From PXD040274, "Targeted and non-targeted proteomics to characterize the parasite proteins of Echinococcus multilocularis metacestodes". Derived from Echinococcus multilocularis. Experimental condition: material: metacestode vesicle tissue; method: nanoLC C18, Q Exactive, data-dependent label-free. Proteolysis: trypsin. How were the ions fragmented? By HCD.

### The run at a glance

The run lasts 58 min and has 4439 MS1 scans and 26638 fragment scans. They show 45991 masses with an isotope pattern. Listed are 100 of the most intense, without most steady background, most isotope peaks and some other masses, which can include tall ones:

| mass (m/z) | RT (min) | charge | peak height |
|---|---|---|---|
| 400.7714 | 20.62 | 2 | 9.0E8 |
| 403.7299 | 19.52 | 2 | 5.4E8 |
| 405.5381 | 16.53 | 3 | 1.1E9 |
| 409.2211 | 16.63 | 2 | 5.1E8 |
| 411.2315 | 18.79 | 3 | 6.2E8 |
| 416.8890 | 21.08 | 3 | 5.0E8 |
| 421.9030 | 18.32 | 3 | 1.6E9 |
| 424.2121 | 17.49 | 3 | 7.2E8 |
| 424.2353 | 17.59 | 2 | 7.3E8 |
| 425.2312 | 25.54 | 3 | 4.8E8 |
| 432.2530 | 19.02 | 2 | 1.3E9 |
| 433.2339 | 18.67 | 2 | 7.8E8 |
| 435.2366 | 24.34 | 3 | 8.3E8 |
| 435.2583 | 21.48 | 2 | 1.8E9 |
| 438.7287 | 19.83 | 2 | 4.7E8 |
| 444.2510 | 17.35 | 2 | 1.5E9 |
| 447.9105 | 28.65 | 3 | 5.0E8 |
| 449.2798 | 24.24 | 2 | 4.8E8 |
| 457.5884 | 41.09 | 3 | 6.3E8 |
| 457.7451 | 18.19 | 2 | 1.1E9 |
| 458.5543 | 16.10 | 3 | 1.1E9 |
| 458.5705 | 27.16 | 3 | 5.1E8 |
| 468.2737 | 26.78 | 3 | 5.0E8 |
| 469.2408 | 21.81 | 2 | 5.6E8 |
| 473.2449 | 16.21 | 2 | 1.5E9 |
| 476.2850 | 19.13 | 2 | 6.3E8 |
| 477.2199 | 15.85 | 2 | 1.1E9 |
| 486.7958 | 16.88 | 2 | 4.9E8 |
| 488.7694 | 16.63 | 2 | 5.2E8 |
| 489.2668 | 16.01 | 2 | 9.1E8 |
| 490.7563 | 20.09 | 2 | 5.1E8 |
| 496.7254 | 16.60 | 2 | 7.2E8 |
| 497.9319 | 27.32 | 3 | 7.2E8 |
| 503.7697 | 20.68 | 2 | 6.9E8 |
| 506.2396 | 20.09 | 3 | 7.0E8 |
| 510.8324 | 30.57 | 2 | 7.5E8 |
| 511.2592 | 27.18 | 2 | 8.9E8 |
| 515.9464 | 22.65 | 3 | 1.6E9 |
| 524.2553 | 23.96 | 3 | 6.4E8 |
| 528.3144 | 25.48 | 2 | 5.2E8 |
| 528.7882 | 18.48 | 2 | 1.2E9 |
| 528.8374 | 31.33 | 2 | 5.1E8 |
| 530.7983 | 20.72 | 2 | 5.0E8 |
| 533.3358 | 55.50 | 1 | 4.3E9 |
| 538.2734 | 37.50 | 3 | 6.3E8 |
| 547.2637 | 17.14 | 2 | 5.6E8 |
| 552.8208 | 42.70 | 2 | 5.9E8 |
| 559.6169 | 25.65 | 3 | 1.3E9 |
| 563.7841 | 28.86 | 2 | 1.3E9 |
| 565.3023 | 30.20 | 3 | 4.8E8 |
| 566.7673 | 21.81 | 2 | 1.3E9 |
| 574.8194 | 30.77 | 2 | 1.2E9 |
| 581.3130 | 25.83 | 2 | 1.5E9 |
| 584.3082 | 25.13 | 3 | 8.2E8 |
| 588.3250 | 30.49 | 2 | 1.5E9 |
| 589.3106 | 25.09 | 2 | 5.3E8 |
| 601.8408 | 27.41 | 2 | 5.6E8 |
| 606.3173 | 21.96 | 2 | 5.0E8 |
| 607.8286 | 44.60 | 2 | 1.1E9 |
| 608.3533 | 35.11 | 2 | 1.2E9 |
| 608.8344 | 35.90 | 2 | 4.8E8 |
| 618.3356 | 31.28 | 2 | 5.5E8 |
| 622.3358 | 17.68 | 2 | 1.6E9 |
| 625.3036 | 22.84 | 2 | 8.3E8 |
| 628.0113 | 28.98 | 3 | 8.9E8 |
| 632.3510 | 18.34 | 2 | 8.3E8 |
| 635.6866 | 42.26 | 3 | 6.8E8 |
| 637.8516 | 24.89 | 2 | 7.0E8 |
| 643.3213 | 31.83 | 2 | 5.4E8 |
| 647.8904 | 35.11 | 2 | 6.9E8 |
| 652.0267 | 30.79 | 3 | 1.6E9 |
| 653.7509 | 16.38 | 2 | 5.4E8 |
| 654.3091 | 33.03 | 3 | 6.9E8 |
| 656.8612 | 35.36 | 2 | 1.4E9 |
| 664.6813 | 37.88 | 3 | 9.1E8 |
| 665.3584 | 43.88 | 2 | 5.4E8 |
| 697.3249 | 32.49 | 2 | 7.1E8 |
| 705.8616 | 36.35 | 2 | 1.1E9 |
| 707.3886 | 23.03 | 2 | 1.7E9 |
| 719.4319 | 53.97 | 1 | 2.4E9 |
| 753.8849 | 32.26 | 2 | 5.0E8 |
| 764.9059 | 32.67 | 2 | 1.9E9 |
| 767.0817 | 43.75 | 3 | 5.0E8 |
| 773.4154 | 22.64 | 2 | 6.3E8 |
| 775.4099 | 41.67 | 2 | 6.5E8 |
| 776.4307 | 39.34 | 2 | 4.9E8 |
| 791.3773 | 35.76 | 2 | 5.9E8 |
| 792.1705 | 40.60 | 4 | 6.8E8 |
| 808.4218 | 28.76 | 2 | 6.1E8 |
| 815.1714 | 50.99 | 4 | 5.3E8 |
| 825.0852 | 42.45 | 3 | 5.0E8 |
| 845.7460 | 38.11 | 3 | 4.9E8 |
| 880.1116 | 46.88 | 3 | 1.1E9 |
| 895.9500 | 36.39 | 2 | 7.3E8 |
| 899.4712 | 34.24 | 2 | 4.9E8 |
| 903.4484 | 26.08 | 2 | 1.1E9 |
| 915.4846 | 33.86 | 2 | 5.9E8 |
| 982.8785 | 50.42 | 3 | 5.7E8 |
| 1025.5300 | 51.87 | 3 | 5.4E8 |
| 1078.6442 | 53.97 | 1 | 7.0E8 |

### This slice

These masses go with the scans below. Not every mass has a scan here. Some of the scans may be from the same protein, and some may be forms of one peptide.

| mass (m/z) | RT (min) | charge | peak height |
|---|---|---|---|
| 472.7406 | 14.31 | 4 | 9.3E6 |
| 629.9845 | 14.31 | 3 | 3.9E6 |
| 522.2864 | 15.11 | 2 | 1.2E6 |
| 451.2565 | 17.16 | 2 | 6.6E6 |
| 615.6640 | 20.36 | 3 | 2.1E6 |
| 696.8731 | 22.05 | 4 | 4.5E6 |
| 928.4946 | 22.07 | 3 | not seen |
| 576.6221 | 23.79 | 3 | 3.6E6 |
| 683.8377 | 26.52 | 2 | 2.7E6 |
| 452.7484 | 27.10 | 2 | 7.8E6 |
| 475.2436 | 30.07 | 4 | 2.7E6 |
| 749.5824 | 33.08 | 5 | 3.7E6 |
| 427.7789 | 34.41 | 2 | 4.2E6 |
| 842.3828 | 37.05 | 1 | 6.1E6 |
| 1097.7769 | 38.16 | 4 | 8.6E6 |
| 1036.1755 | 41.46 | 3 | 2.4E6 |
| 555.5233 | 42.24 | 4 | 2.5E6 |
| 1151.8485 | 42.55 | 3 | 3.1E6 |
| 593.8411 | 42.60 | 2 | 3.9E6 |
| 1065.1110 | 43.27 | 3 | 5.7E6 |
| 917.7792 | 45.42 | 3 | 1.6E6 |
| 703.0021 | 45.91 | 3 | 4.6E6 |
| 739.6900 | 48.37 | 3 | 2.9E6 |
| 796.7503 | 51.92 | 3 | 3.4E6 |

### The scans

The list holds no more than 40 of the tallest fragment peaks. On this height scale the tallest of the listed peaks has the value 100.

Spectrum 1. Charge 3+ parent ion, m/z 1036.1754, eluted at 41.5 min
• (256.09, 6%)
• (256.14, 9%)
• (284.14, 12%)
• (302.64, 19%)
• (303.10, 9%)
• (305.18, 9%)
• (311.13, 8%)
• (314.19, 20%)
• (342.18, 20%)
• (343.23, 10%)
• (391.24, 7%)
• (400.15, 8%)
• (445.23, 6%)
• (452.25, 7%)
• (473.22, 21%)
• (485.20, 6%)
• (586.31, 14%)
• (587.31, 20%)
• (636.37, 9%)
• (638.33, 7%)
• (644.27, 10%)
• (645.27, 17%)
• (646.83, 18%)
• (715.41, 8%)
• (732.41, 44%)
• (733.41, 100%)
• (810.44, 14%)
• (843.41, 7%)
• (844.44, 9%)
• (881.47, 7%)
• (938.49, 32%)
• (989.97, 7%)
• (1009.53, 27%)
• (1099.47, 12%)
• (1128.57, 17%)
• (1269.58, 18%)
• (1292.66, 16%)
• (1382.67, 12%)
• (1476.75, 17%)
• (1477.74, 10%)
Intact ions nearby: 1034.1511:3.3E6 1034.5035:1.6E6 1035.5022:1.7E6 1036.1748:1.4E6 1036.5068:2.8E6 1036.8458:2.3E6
Ion assignments:
y(3) +SAK: 305.18
y(4) +F: 452.25
y(8): 810.44
y(9) +A: 881.47
y(10) +G: 938.49
y(11) +A: 1009.53
y(13) +PW: 1292.66
y(13)++: 646.83
y(15) +PS: 1476.75
y(21)++: 989.97
b(8): 843.41
b(11) +LTA: 1128.57
b(3)-H2O: 256.09
Putative IDs:
  DASAKPSWLTAPGSSSSPSPWAGAGSTLFSAK [0.90]
From: E3 SUMO protein ligase RanBP2 (EmuJ_000906500, A0A068Y9F1)

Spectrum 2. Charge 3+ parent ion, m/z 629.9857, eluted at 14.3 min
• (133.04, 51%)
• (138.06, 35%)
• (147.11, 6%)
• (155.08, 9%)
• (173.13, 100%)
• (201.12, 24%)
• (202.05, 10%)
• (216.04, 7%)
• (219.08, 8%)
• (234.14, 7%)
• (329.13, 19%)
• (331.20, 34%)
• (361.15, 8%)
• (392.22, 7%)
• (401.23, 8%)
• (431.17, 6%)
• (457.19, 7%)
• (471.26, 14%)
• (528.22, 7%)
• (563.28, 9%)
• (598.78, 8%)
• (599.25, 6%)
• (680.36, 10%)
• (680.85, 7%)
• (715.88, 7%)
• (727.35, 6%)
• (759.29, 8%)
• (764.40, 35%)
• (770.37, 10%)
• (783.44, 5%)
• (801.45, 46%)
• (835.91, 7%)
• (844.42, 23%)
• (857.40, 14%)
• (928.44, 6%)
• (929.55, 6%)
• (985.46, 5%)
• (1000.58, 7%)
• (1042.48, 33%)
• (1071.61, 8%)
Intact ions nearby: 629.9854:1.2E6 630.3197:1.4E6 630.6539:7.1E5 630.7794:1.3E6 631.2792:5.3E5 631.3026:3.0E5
Ion assignments:
y(1) +K: 147.11
y(2) +S: 234.14
y(3) +P: 331.20
y(8): 801.45
y(8)++: 401.23
y(10) +AK: 1000.58
y(11) +A: 1071.61
y(13)++ +C[+57.0215]Q: 680.36
y(14)++ +A: 715.88
y(15)++ +P: 764.40
y(16)++ +C[+57.0215]: 844.42
y(16)+++: 563.28
b(2) +TV: 201.12
b(3) +C[+57.0215]: 361.15
y(8)-H2O: 783.44
y(16)-NH3++: 835.91
b(15)-H2O++: 770.37
a(2): 173.13
PG internal: 155.08
C[+57.0215]PA internal: 329.13
AC[+57.0215]QA internal: 431.17
PAC[+57.0215]Q internal: 457.19
PGTSK internal: 471.26
PAC[+57.0215]QA internal: 528.22
imm C(cam): 133.04
Putative IDs:
  TVC[+57.0215]PAC[+57.0215]QAAKPGTSKPSK [0.99]
From: E3 SUMO protein ligase RanBP2 (EmuJ_000906500, A0A068Y9F1)
Probably co-isolated: AM[+15.9949]GGASGGYTTGSK (2+), giving b(2) 219.08, y(4) 392.22, y(9) 857.40, y(10) 928.44, y(11) 985.46, y(12) 1042.48

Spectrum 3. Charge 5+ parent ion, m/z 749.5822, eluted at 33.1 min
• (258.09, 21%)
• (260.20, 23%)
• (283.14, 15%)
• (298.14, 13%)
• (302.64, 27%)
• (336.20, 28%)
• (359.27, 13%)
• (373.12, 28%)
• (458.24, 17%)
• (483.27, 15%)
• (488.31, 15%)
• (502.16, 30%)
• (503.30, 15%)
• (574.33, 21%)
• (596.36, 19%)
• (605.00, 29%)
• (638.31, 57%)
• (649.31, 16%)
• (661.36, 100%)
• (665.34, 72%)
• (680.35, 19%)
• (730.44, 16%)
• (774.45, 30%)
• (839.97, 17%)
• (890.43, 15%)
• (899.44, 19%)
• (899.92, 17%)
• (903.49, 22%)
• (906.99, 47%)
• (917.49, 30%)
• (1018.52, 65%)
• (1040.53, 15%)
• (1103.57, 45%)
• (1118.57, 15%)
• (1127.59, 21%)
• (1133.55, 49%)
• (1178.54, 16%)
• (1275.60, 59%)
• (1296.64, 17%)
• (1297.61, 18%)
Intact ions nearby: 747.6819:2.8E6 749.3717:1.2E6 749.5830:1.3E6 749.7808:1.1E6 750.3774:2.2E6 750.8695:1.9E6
Ion assignments:
y(4): 503.30
y(5) +A: 574.33
y(6) +S: 661.36
y(7) +I: 774.45
y(8) +E: 903.49
y(9) +D: 1018.52
y(10) +C[+57.0215]: 1178.54
y(11) +P: 1275.60
y(11)++: 638.31
b(3) +VVH: 336.20
b(4) +F: 483.27
b(5) +I: 596.36
b(16)++: 906.99
b(16)+++: 605.00
b(18)+++ +PE: 680.35
b(21)++ +AGS: 1127.59
b(21)-H2O++: 1118.57
PC[+57.0215] internal: 258.09
PEA internal: 298.14
PC[+57.0215]D internal: 373.12
PC[+57.0215]DE internal: 502.16
Putative IDs:
  VVHFIGAAKPWHQQVNPEAGSLTPC[+57.0215]DEISAQSLR via the M+1 peak [0.90]
From: glycogenin glucosyltransferase (EmuJ_000194000, A0A087W0P1)

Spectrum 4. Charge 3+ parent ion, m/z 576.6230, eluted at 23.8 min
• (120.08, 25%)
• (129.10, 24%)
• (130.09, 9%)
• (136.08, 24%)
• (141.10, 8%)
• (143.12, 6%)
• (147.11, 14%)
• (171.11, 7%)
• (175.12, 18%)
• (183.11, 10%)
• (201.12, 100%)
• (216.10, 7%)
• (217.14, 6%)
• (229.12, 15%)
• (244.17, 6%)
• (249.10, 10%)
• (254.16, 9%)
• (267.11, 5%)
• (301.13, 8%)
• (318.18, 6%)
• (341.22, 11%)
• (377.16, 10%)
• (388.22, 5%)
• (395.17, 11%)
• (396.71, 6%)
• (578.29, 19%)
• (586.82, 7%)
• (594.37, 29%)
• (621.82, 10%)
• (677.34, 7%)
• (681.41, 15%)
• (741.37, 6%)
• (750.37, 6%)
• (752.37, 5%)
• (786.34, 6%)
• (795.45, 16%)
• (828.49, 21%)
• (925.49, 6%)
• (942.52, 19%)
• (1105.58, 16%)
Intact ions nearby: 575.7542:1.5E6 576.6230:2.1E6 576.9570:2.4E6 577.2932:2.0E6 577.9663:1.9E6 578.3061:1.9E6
Ion assignments:
y(1) +K: 147.11
y(2) +P: 244.17
y(3) +P: 341.22
y(3)++: 171.11
y(5) +PR: 594.37
y(6) +S: 681.41
y(7) +N: 795.45
y(8) +F: 942.52
y(9) +Y: 1105.58
y(10)++ +H: 621.82
y(12)++ +EQ: 750.37
b(2) +DL: 229.12
b(6): 786.34
y(1)-H2O: 129.10
y(1)-NH3: 130.09
y(8)-NH3: 925.49
y(11)-NH3++: 677.34
y(12)-H2O++: 741.37
a(2): 201.12
PR internal: 254.16
HY internal: 301.13
EQH-H2O internal: 377.16
EQH internal: 395.17
imm F: 120.08
imm Y: 136.08
Putative IDs:
  DLEQHYFNSPRPPK [0.99]
From: Oxidation resistance protein 1 (EmuJ_000881900, A0A068YD24)

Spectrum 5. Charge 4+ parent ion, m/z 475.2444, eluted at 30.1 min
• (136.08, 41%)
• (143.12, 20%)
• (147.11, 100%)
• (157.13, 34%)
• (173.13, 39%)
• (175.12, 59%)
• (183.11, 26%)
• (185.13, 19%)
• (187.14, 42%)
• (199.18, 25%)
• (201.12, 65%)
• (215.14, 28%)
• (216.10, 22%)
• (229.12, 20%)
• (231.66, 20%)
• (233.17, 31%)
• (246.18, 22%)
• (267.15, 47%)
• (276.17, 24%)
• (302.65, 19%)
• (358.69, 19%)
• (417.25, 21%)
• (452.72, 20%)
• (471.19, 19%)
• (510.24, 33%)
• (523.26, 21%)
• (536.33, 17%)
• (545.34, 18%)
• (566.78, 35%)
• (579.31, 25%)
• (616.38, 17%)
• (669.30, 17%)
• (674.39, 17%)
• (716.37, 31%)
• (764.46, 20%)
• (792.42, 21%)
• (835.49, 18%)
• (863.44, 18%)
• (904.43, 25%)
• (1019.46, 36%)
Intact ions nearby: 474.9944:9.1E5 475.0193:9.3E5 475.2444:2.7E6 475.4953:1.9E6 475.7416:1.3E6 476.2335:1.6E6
Ion assignments:
y(1) +K: 147.11
y(2) +V: 246.18
y(5) +DAF: 579.31
y(6) +H: 716.37
y(6)++: 358.69
y(7) +F: 863.44
b(2) +FK: 276.17
y(9)-NH3++: 523.26
y(10)-NH3++: 566.78
Putative IDs:
  FKTLEESQAFHDAFVK via the M+1 peak [0.90]
From: E3 SUMO protein ligase RanBP2 (EmuJ_000906500, A0A068Y9F1)

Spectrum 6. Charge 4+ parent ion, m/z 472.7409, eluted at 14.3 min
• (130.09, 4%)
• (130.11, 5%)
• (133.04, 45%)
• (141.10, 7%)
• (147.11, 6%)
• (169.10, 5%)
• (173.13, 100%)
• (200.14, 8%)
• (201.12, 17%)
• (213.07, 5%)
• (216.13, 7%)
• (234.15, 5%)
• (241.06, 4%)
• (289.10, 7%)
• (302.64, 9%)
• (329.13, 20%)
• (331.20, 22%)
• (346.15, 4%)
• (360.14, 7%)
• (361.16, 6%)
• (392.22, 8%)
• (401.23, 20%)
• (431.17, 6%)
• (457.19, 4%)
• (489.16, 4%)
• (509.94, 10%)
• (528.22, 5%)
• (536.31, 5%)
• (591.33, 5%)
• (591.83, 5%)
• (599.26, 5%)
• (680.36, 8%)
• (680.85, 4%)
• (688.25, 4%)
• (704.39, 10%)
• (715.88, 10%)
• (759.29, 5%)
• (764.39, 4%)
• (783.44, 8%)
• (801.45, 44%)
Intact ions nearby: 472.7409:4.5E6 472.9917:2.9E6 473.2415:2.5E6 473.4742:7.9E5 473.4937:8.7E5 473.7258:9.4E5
The same neutral mass as scan 2, at another charge and at about the same time. The peaks in common include that scan's b(3), y(1), y(2), y(3), y(8), y(8)++, y(13)++ and y(14)++.
Ion assignments:
y(1) +K: 147.11
y(2) +S: 234.15
y(3) +P: 331.20
y(7): 704.39
y(8) +P: 801.45
y(8)++: 401.23
y(11)++ +AAK: 536.31
y(13)++ +C[+57.0215]Q: 680.36
y(14)++ +A: 715.88
y(15)+++ +P: 509.94
b(2) +TV: 201.12
b(3) +C[+57.0215]: 361.16
y(1)-NH3: 130.09
y(2)-H2O: 216.13
y(8)-H2O: 783.44
y(8)-H2O++: 392.22
y(12)-H2O++: 591.33
y(12)-NH3++: 591.83
a(2): 173.13
PA-CO internal: 141.10
PA internal: 169.10
AK internal: 200.14
C[+57.0215]Q internal: 289.10
C[+57.0215]PA internal: 329.13
AC[+57.0215]Q internal: 360.14
AC[+57.0215]QA internal: 431.17
PAC[+57.0215]Q internal: 457.19
C[+57.0215]PAC[+57.0215] internal: 489.16
PAC[+57.0215]QA internal: 528.22
PAC[+57.0215]QAA internal: 599.26
imm C(cam): 133.04
Putative IDs:
  TVC[+57.0215]PAC[+57.0215]QAAKPGTSKPSK [0.99]
From: E3 SUMO protein ligase RanBP2 (EmuJ_000906500, A0A068Y9F1)

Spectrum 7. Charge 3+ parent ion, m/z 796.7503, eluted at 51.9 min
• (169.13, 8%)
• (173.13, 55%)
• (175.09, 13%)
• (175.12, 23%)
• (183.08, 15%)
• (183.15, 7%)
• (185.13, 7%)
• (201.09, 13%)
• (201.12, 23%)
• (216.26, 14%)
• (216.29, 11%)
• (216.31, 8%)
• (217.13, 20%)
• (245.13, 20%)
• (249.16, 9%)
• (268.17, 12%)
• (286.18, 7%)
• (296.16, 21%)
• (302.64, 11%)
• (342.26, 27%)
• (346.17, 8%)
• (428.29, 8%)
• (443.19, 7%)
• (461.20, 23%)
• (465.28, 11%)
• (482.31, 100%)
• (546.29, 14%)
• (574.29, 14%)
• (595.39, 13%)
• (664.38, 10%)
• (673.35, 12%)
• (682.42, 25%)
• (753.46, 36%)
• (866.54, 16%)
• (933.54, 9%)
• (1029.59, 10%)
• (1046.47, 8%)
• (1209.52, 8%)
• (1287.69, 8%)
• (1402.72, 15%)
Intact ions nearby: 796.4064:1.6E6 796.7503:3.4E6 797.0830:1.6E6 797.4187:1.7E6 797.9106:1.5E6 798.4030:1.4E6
Ion assignments:
y(1) +R: 175.12
y(4) +PPL: 482.31
y(5) +L: 595.39
y(6) +S: 682.42
y(7) +A: 753.46
y(8) +I: 866.54
y(11) +EEY: 1287.69
y(12) +D: 1402.72
b(2) +[+42.0106]-AS: 201.09
y(4)-NH3: 465.28
b(2)-H2O: 183.08
b(3)-H2O: 296.16
a(3): 286.18
SI-CO internal: 173.13
IA internal: 185.13
SI internal: 201.12
PF-CO internal: 217.13
PF internal: 245.13
PFT internal: 346.17
PFTD internal: 461.20
PFTDL internal: 574.29
PFTDLV internal: 673.35
Putative IDs:
  [+42.0106]-ASIPFTDLVDEEYIASLPPLR [0.99]
From: Oxidation resistance protein 1 (EmuJ_000881900, A0A068YD24)

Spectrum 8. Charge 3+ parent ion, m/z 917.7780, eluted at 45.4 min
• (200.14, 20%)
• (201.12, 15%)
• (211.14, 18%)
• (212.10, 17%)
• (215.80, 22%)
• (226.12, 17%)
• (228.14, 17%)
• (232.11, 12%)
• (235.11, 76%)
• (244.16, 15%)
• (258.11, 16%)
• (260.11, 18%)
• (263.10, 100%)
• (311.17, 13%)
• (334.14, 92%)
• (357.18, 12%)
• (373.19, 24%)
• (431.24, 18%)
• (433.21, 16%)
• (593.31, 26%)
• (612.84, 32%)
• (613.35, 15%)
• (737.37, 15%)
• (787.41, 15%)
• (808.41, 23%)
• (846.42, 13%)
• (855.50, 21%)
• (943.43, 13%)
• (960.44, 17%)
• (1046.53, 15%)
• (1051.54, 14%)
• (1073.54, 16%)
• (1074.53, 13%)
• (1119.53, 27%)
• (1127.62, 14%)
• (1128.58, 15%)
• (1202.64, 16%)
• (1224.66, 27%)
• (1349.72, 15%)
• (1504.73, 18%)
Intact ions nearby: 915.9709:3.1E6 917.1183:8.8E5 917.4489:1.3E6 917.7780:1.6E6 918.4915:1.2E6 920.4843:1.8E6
Ion assignments:
y(3) +HFK: 431.24
y(6) +FMV: 808.41
b(2) +DF: 263.10
b(3) +A: 334.14
b(4) +V: 433.21
a(2): 235.11
Putative IDs:
  DFAVMDIDKPIPN[+0.9840]GADELFMVHFK via the M+1 peak [0.45]
  DFAVMDIDKPIPNGADELFMVHFK via the M+2 peak [0.15]
Either deamidation, or the instrument picked a heavier isotope.
From: E3 SUMO protein ligase RanBP2 (EmuJ_000906500, A0A068Y9F1), if the peptide is right

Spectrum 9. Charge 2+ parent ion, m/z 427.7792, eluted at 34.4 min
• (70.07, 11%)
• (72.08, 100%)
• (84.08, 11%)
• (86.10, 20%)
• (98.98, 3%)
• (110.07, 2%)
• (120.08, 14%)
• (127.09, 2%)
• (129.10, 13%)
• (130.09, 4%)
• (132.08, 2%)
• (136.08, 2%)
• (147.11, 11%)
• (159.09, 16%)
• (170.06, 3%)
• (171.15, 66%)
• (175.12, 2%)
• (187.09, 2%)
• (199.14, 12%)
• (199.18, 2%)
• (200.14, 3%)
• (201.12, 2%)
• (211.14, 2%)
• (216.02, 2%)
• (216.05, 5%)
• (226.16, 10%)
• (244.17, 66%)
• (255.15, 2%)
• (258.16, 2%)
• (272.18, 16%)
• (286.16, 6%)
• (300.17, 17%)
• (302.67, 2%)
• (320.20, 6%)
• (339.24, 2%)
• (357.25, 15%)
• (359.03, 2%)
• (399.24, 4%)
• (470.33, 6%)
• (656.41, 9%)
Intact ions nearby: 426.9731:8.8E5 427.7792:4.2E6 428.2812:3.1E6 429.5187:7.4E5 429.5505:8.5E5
Ion assignments:
y(1) +K: 147.11
y(2) +P: 244.17
y(3) +L: 357.25
y(4) +I: 470.33
y(5) +W: 656.41
b(2) +VV: 199.14
y(1)-H2O: 129.10
y(1)-NH3: 130.09
y(2)-H2O: 226.16
y(3)-H2O: 339.24
y(5)-NH3++: 320.20
a(2): 171.15
LP internal: 211.14
VW-CO internal: 258.16
WI-CO internal: 272.18
VW internal: 286.16
WI internal: 300.17
VWI internal: 399.24
imm P: 70.07
imm V: 72.08
imm K-NH3: 84.08
imm L/I: 86.10
imm W: 159.09
Putative IDs:
  VVWILPK [0.99]
From: Expressed conserved protein (EmuJ_000950500, A0A068YHY1)

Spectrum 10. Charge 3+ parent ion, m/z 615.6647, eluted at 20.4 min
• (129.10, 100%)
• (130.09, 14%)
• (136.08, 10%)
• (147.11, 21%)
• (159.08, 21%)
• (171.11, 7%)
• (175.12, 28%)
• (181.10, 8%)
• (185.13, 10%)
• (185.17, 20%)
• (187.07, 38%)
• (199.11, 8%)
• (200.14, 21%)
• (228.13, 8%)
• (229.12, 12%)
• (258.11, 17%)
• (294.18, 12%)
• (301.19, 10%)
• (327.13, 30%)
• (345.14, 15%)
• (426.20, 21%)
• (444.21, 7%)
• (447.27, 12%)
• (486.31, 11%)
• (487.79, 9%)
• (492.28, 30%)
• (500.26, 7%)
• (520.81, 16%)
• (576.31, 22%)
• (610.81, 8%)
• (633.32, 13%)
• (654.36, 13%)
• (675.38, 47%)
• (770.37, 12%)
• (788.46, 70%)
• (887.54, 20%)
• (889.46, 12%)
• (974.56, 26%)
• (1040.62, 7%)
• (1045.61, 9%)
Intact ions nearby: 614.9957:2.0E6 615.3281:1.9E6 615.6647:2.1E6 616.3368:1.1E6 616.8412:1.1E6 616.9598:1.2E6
Ion assignments:
y(1) +K: 147.11
y(2) +F: 294.18
y(4) +PT: 492.28
b(7): 654.36
y(1)-H2O: 129.10
y(1)-NH3: 130.09
b(13)-H2O++: 610.81
Putative IDs:
  AGAKPTQHTSTSALPTFK via the M+2 peak [0.60]
From: E3 SUMO protein ligase RanBP2 (EmuJ_000906500, A0A068Y9F1), if the peptide is right

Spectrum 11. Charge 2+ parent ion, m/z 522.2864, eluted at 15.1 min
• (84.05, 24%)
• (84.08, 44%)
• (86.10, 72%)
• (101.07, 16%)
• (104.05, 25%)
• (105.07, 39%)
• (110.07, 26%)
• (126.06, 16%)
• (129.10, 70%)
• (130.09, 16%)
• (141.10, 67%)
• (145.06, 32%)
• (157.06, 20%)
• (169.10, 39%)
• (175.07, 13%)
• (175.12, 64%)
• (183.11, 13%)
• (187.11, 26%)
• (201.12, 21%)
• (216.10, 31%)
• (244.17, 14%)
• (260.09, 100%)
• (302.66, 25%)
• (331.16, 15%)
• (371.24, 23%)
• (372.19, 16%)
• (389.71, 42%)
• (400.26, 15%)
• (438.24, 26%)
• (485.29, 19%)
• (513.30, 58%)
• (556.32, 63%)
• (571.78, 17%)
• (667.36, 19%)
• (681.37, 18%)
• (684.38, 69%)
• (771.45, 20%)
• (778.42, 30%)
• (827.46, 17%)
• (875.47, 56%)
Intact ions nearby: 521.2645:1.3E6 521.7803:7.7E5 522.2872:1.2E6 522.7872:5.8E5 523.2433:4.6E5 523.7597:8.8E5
Ion assignments:
y(1) +R: 175.12
y(6): 681.37
y(7) +P: 778.42
y(7)++: 389.71
y(8) +P: 875.47
y(8)++: 438.24
b(2) +AP: 169.10
b(7)-H2O: 667.36
a(2): 141.10
imm Q-NH3: 84.05
imm Q: 101.07
Putative IDs:
  APPPPQPSPR [0.90]
From: Dynamin-like GTPase OPA1, mitochondrial (EmuJ_000255200, A0A087W299)

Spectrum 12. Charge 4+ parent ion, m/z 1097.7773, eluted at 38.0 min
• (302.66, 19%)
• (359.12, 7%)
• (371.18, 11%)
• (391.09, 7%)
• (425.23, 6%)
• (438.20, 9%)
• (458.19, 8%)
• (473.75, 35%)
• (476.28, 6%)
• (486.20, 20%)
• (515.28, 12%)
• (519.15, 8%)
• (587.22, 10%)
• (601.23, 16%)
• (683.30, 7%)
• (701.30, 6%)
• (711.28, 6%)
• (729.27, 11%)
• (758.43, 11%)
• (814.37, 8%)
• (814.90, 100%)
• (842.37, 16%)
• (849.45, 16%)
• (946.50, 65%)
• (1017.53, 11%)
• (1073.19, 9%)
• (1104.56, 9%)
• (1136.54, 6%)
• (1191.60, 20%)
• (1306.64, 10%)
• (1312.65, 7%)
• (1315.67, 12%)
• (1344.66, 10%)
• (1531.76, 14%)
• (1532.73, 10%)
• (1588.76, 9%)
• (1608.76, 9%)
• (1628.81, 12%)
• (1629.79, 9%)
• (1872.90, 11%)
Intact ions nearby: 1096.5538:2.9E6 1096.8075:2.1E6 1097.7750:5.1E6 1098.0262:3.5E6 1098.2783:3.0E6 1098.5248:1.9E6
Ion assignments: no assignments
Putative IDs: no confident match

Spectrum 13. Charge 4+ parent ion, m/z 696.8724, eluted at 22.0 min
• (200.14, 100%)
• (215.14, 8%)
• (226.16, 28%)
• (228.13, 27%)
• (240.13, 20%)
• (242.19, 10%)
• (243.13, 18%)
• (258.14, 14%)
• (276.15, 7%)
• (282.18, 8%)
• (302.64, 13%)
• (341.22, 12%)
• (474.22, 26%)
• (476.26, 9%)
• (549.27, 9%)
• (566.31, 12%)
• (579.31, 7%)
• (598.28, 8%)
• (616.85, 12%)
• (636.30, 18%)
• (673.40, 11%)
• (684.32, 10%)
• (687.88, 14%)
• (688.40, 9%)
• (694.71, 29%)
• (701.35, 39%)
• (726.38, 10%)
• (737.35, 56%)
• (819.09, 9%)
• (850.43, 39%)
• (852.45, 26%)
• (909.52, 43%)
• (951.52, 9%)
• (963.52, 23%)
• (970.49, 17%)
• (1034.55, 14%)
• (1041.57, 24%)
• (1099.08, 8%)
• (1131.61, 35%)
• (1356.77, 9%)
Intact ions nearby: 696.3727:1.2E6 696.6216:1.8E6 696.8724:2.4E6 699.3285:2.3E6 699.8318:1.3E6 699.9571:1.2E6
Ion assignments:
y(2) +EK: 276.15
y(4) +C[+57.0215]L: 549.27
y(5) +S: 636.30
y(6) +T: 737.35
y(7) +I: 850.43
y(8) +L: 963.52
y(9) +A: 1034.55
y(10) +P: 1131.61
y(10)++: 566.31
y(12) +PK: 1356.77
y(18)++: 1041.57
y(18)+++: 694.71
y(19)++ +D: 1099.08
y(22)+++ +TEK: 852.45
b(2) +NL: 228.13
b(6): 701.35
y(2)-H2O: 258.14
b(6)-NH3: 684.32
a(2): 200.14
LT internal: 215.14
KP internal: 226.16
LE internal: 243.13
PAL internal: 282.18
TEKD internal: 474.22
PNEKE internal: 598.28
PNEKEK internal: 726.38
Putative IDs:
  NLTEKDPNEKEKPKPALITSC[+57.0215]LEK via the M+2 peak [0.99]
From: E3 SUMO protein ligase RanBP2 (EmuJ_000906500, A0A068Y9F1)

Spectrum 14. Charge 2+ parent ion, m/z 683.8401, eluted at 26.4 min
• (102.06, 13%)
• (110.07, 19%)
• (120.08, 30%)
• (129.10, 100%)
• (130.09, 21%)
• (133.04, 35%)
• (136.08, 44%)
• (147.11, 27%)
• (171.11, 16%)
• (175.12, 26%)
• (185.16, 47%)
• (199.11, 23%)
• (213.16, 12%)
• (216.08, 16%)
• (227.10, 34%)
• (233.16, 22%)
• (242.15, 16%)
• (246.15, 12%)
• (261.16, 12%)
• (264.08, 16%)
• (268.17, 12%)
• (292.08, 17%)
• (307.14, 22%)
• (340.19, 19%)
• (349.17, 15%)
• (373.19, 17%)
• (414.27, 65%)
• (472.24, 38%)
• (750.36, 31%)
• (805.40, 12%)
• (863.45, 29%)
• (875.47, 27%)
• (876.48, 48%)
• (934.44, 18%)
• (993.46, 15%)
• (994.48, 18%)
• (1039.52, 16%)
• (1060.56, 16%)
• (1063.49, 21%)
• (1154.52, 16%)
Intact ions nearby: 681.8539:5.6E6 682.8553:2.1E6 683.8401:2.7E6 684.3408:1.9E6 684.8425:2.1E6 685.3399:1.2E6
Ion assignments:
y(1) +K: 147.11
y(3) +SD: 349.17
y(7): 750.36
y(8) +I: 863.45
y(9) +M: 994.48
y(10) +C[+57.0215]: 1154.52
b(2) +LV: 213.16
b(3) +C[+57.0215]: 373.19
y(1)-H2O: 129.10
y(1)-NH3: 130.09
a(2): 185.16
imm C(cam): 133.04
Putative IDs:
  LVC[+57.0215]MITNSVSDK [0.99]
From: glycogenin glucosyltransferase (EmuJ_000194000, A0A087W0P1)

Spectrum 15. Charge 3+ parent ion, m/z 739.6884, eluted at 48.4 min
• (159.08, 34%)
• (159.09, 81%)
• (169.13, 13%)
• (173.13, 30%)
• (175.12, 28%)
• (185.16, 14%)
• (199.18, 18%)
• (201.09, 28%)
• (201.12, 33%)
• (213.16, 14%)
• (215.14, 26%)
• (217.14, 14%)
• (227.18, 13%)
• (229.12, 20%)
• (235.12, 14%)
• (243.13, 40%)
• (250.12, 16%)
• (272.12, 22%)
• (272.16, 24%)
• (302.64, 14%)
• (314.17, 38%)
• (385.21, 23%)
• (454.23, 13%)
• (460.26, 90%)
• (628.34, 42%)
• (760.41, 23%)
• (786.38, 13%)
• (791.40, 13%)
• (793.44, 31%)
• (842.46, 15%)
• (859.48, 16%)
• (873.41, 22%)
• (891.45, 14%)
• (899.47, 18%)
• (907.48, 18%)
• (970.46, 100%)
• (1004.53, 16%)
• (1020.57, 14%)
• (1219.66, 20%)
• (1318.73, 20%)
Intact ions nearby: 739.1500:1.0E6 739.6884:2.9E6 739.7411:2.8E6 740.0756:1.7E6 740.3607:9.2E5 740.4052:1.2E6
Ion assignments:
y(1) +R: 175.12
y(6): 786.38
y(7) +S: 873.41
y(8) +P: 970.46
a(2): 217.14
imm W: 159.09
Putative IDs:
  LMTQVVEQWMPSFTEFSR via the M+1 peak [0.60]
  DLYANTVLSGGSTM[+15.9949]YPGIADR [0.15]
Different peptides fit this precursor.
From: E3 SUMO protein ligase RanBP2 (EmuJ_000906500, A0A068Y9F1), if the peptide is right

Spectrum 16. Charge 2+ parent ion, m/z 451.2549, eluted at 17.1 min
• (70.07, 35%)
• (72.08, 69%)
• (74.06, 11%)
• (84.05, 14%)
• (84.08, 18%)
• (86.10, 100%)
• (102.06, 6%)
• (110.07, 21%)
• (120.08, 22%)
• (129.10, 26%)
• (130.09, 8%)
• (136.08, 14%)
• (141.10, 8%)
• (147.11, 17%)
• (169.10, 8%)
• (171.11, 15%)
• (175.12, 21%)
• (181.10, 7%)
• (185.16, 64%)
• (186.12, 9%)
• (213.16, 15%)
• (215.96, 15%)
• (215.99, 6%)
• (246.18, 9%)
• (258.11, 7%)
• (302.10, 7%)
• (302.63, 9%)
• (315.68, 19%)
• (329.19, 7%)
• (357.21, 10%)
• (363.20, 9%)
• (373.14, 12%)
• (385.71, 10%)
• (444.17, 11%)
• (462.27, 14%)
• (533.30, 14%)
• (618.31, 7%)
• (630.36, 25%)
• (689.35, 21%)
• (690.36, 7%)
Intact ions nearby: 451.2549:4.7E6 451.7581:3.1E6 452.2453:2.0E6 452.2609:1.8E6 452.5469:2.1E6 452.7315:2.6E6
Ion assignments:
y(1) +K: 147.11
y(2) +V: 246.18
y(6): 618.31
y(7) +A: 689.35
b(2) +VL: 213.16
y(1)-H2O: 129.10
y(1)-NH3: 130.09
a(2): 185.16
AV internal: 171.11
DAA internal: 258.11
ADD internal: 302.10
ADDA internal: 373.14
imm V: 72.08
imm K-NH3: 84.08
imm L/I: 86.10
Putative IDs:
  VLADDAAVK [0.99]
From: E3 SUMO protein ligase RanBP2 (EmuJ_000906500, A0A068Y9F1)

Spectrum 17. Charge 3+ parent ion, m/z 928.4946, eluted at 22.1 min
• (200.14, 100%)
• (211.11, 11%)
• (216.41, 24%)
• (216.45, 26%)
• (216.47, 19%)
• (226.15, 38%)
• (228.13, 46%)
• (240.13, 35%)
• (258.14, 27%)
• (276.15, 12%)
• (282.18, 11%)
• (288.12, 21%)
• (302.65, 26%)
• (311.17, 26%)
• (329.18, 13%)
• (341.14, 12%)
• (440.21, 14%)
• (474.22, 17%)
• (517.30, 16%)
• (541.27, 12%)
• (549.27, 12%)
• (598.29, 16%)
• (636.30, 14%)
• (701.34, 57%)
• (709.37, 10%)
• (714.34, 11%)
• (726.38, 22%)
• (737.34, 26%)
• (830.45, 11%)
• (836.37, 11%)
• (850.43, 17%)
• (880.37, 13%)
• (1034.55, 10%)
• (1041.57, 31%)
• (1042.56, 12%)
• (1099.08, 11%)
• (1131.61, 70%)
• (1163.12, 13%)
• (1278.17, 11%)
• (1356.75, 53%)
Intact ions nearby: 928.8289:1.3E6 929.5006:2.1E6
Ion assignments:
y(2) +EK: 276.15
y(4) +C[+57.0215]L: 549.27
y(5) +S: 636.30
y(6) +T: 737.34
y(7) +I: 850.43
y(9) +AL: 1034.55
y(10) +P: 1131.61
y(12) +PK: 1356.75
y(18)++: 1041.57
y(19)++ +D: 1099.08
y(20)++ +K: 1163.12
y(22)++ +TE: 1278.17
b(2) +NL: 228.13
b(3) +T: 329.18
b(6) +EKD: 701.34
y(2)-H2O: 258.14
b(2)-NH3: 211.11
b(3)-H2O: 311.17
b(4)-H2O: 440.21
a(2): 200.14
KP internal: 226.15
PAL internal: 282.18
PNE internal: 341.14
PNEKEK internal: 726.38
Putative IDs:
  NLTEKDPNEKEKPKPALITSC[+57.0215]LEK via the M+1 peak [0.99]
From: E3 SUMO protein ligase RanBP2 (EmuJ_000906500, A0A068Y9F1)

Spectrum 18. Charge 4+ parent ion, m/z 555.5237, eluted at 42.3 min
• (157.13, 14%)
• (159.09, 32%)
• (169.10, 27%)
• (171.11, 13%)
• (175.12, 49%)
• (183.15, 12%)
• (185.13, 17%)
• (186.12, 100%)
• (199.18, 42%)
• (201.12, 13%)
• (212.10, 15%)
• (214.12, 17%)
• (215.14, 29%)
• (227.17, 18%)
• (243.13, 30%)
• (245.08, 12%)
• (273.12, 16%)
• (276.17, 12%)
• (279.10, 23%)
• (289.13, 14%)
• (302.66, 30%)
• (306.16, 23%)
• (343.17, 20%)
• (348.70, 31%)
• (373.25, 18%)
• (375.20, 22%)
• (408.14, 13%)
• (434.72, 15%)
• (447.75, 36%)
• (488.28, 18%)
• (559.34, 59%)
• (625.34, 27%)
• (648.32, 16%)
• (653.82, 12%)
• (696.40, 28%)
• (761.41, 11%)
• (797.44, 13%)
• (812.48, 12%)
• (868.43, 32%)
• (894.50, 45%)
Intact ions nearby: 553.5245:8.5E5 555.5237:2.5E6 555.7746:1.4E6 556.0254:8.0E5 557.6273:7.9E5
Ion assignments:
y(1) +R: 175.12
y(3) +VV: 373.25
y(4) +W: 559.34
y(5) +H: 696.40
y(5)++: 348.70
y(6) +T: 797.44
y(7) +P: 894.50
y(7)++: 447.75
b(2) +NV: 214.12
y(10)-NH3++: 653.82
a(2): 186.12
DE internal: 245.08
FK internal: 276.17
YD internal: 279.10
YDE internal: 408.14
imm W: 159.09
Putative IDs:
  NVYDEFKQWDPTHWVVR [0.90]
From: Expressed conserved protein (EmuJ_000950500, A0A068YHY1)

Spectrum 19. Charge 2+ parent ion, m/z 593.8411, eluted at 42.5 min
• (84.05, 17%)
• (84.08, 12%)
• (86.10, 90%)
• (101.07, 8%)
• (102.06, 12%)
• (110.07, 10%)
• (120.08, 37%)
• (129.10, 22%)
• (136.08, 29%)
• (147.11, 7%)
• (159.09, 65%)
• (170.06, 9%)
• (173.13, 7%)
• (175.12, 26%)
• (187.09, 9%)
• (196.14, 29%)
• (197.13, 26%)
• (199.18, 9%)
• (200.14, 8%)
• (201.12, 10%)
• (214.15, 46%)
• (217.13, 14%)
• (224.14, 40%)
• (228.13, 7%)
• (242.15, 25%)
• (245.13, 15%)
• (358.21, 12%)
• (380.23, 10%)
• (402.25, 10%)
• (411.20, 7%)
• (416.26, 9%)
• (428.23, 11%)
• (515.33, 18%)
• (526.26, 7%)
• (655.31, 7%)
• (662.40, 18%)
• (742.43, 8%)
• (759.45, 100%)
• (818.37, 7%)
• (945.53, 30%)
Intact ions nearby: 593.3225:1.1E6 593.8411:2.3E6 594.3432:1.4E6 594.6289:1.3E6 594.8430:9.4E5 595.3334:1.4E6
Ion assignments:
y(1) +R: 175.12
y(3) +IN: 402.25
y(4) +L: 515.33
y(5) +F: 662.40
y(6) +P: 759.45
y(6)++: 380.23
y(7) +W: 945.53
b(2) +QL: 242.15
b(3) +W: 428.23
y(6)-NH3: 742.43
b(2)-H2O: 224.14
b(3)-NH3: 411.20
a(1): 101.07
a(2): 214.15
IN-CO internal: 200.14
PF-CO internal: 217.13
IN internal: 228.13
PF internal: 245.13
PFL internal: 358.21
imm Q-NH3: 84.05
imm L/I: 86.10
imm F: 120.08
imm W: 159.09
Putative IDs:
  QLWPFLINR [0.99]
From: Oxidation resistance protein 1 (EmuJ_000881900, A0A068YD24)

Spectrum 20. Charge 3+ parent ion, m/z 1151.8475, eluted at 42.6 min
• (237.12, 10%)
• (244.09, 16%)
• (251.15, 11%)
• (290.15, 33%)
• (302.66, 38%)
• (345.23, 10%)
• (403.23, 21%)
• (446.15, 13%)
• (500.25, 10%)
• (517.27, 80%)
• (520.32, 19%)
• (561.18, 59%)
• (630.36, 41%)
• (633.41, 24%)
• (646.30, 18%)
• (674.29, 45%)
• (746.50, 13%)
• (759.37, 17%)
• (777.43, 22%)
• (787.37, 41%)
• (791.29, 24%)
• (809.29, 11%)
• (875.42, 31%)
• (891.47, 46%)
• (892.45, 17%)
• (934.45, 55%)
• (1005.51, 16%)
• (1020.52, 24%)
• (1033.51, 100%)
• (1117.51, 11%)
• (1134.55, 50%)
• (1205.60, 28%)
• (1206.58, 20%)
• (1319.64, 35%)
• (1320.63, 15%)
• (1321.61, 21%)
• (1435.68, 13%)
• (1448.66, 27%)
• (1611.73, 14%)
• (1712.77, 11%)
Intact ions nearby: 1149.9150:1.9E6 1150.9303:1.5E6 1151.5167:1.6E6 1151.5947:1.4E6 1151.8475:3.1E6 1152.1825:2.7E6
Ion assignments: no assignments
Putative IDs: no peptide assigned

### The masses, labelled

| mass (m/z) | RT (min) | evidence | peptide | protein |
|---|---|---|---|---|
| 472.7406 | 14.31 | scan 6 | TVC[+57.0215]PAC[+57.0215]QAAKPGTSKPSK | E3 SUMO protein ligase RanBP2 (A0A068Y9F1) |
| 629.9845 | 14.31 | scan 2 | TVC[+57.0215]PAC[+57.0215]QAAKPGTSKPSK | E3 SUMO protein ligase RanBP2 (A0A068Y9F1) |
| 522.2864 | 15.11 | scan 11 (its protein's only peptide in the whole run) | APPPPQPSPR | Dynamin-like GTPase OPA1, mitochondrial (A0A087W299) (rests on one peptide) |
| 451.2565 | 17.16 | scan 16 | VLADDAAVK | E3 SUMO protein ligase RanBP2 (A0A068Y9F1) |
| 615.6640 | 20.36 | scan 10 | AGAKPTQHTSTSALPTFK via the M+2 peak (uncertain) | E3 SUMO protein ligase RanBP2 (A0A068Y9F1), if the peptide is right |
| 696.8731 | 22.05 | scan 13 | NLTEKDPNEKEKPKPALITSC[+57.0215]LEK via the M+2 peak | E3 SUMO protein ligase RanBP2 (A0A068Y9F1) |
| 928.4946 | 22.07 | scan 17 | NLTEKDPNEKEKPKPALITSC[+57.0215]LEK via the M+1 peak | E3 SUMO protein ligase RanBP2 (A0A068Y9F1) |
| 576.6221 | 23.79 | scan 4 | DLEQHYFNSPRPPK | Oxidation resistance protein 1 (A0A068YD24) |
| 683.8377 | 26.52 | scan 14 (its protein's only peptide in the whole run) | LVC[+57.0215]MITNSVSDK | glycogenin glucosyltransferase (A0A087W0P1) (rests on one peptide) |
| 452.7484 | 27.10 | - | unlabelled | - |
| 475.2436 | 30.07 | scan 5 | FKTLEESQAFHDAFVK via the M+1 peak | E3 SUMO protein ligase RanBP2 (A0A068Y9F1) |
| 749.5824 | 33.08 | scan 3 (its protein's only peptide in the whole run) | VVHFIGAAKPWHQQVNPEAGSLTPC[+57.0215]DEISAQSLR via the M+1 peak | glycogenin glucosyltransferase (A0A087W0P1) (rests on one peptide) |
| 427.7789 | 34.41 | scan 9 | VVWILPK | Expressed conserved protein (A0A068YHY1) |
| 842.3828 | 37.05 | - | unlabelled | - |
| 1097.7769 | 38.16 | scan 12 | unlabelled | - |
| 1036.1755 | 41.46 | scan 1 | DASAKPSWLTAPGSSSSPSPWAGAGSTLFSAK | E3 SUMO protein ligase RanBP2 (A0A068Y9F1) |
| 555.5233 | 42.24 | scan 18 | NVYDEFKQWDPTHWVVR | Expressed conserved protein (A0A068YHY1) |
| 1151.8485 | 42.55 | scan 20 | unlabelled | - |
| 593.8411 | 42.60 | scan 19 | QLWPFLINR | Oxidation resistance protein 1 (A0A068YD24) |
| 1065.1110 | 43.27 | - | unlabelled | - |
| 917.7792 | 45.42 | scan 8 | DFAVMDIDKPIPN[+0.9840]GADELFMVHFK via the M+1 peak (only a guess) | E3 SUMO protein ligase RanBP2 (A0A068Y9F1), if the peptide is right |
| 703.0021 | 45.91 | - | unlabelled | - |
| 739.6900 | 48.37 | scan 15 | LMTQVVEQWMPSFTEFSR via the M+1 peak (uncertain) | E3 SUMO protein ligase RanBP2 (A0A068Y9F1), if the peptide is right |
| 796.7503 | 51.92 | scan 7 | [+42.0106]-ASIPFTDLVDEEYIASLPPLR | Oxidation resistance protein 1 (A0A068YD24) |

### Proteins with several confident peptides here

- Scans 1, 2, 5, 6, 13, 16 and 17: 5 peptides of E3 SUMO protein ligase RanBP2 (EmuJ_000906500, A0A068Y9F1). These scans cover residues 1076-1084, 1174-1197, 1504-1519, 1663-1680 and 1707-1738 of its 1920 residues. Scans 8, 10 and 15 may belong here too.
- Scans 3 and 14: 2 peptides of glycogenin glucosyltransferase (EmuJ_000194000, A0A087W0P1). These scans cover residues 54-65 and 229-262 of its 400 residues.
- Scans 4, 7 and 19: 3 peptides of Oxidation resistance protein 1 (EmuJ_000881900, A0A068YD24). These scans cover residues 2-22, 32-45 and 62-70 of its 620 residues.
- Scans 9 and 18: 2 peptides of Expressed conserved protein (EmuJ_000950500, A0A068YHY1). These scans cover residues 93-109 and 135-141 of its 327 residues.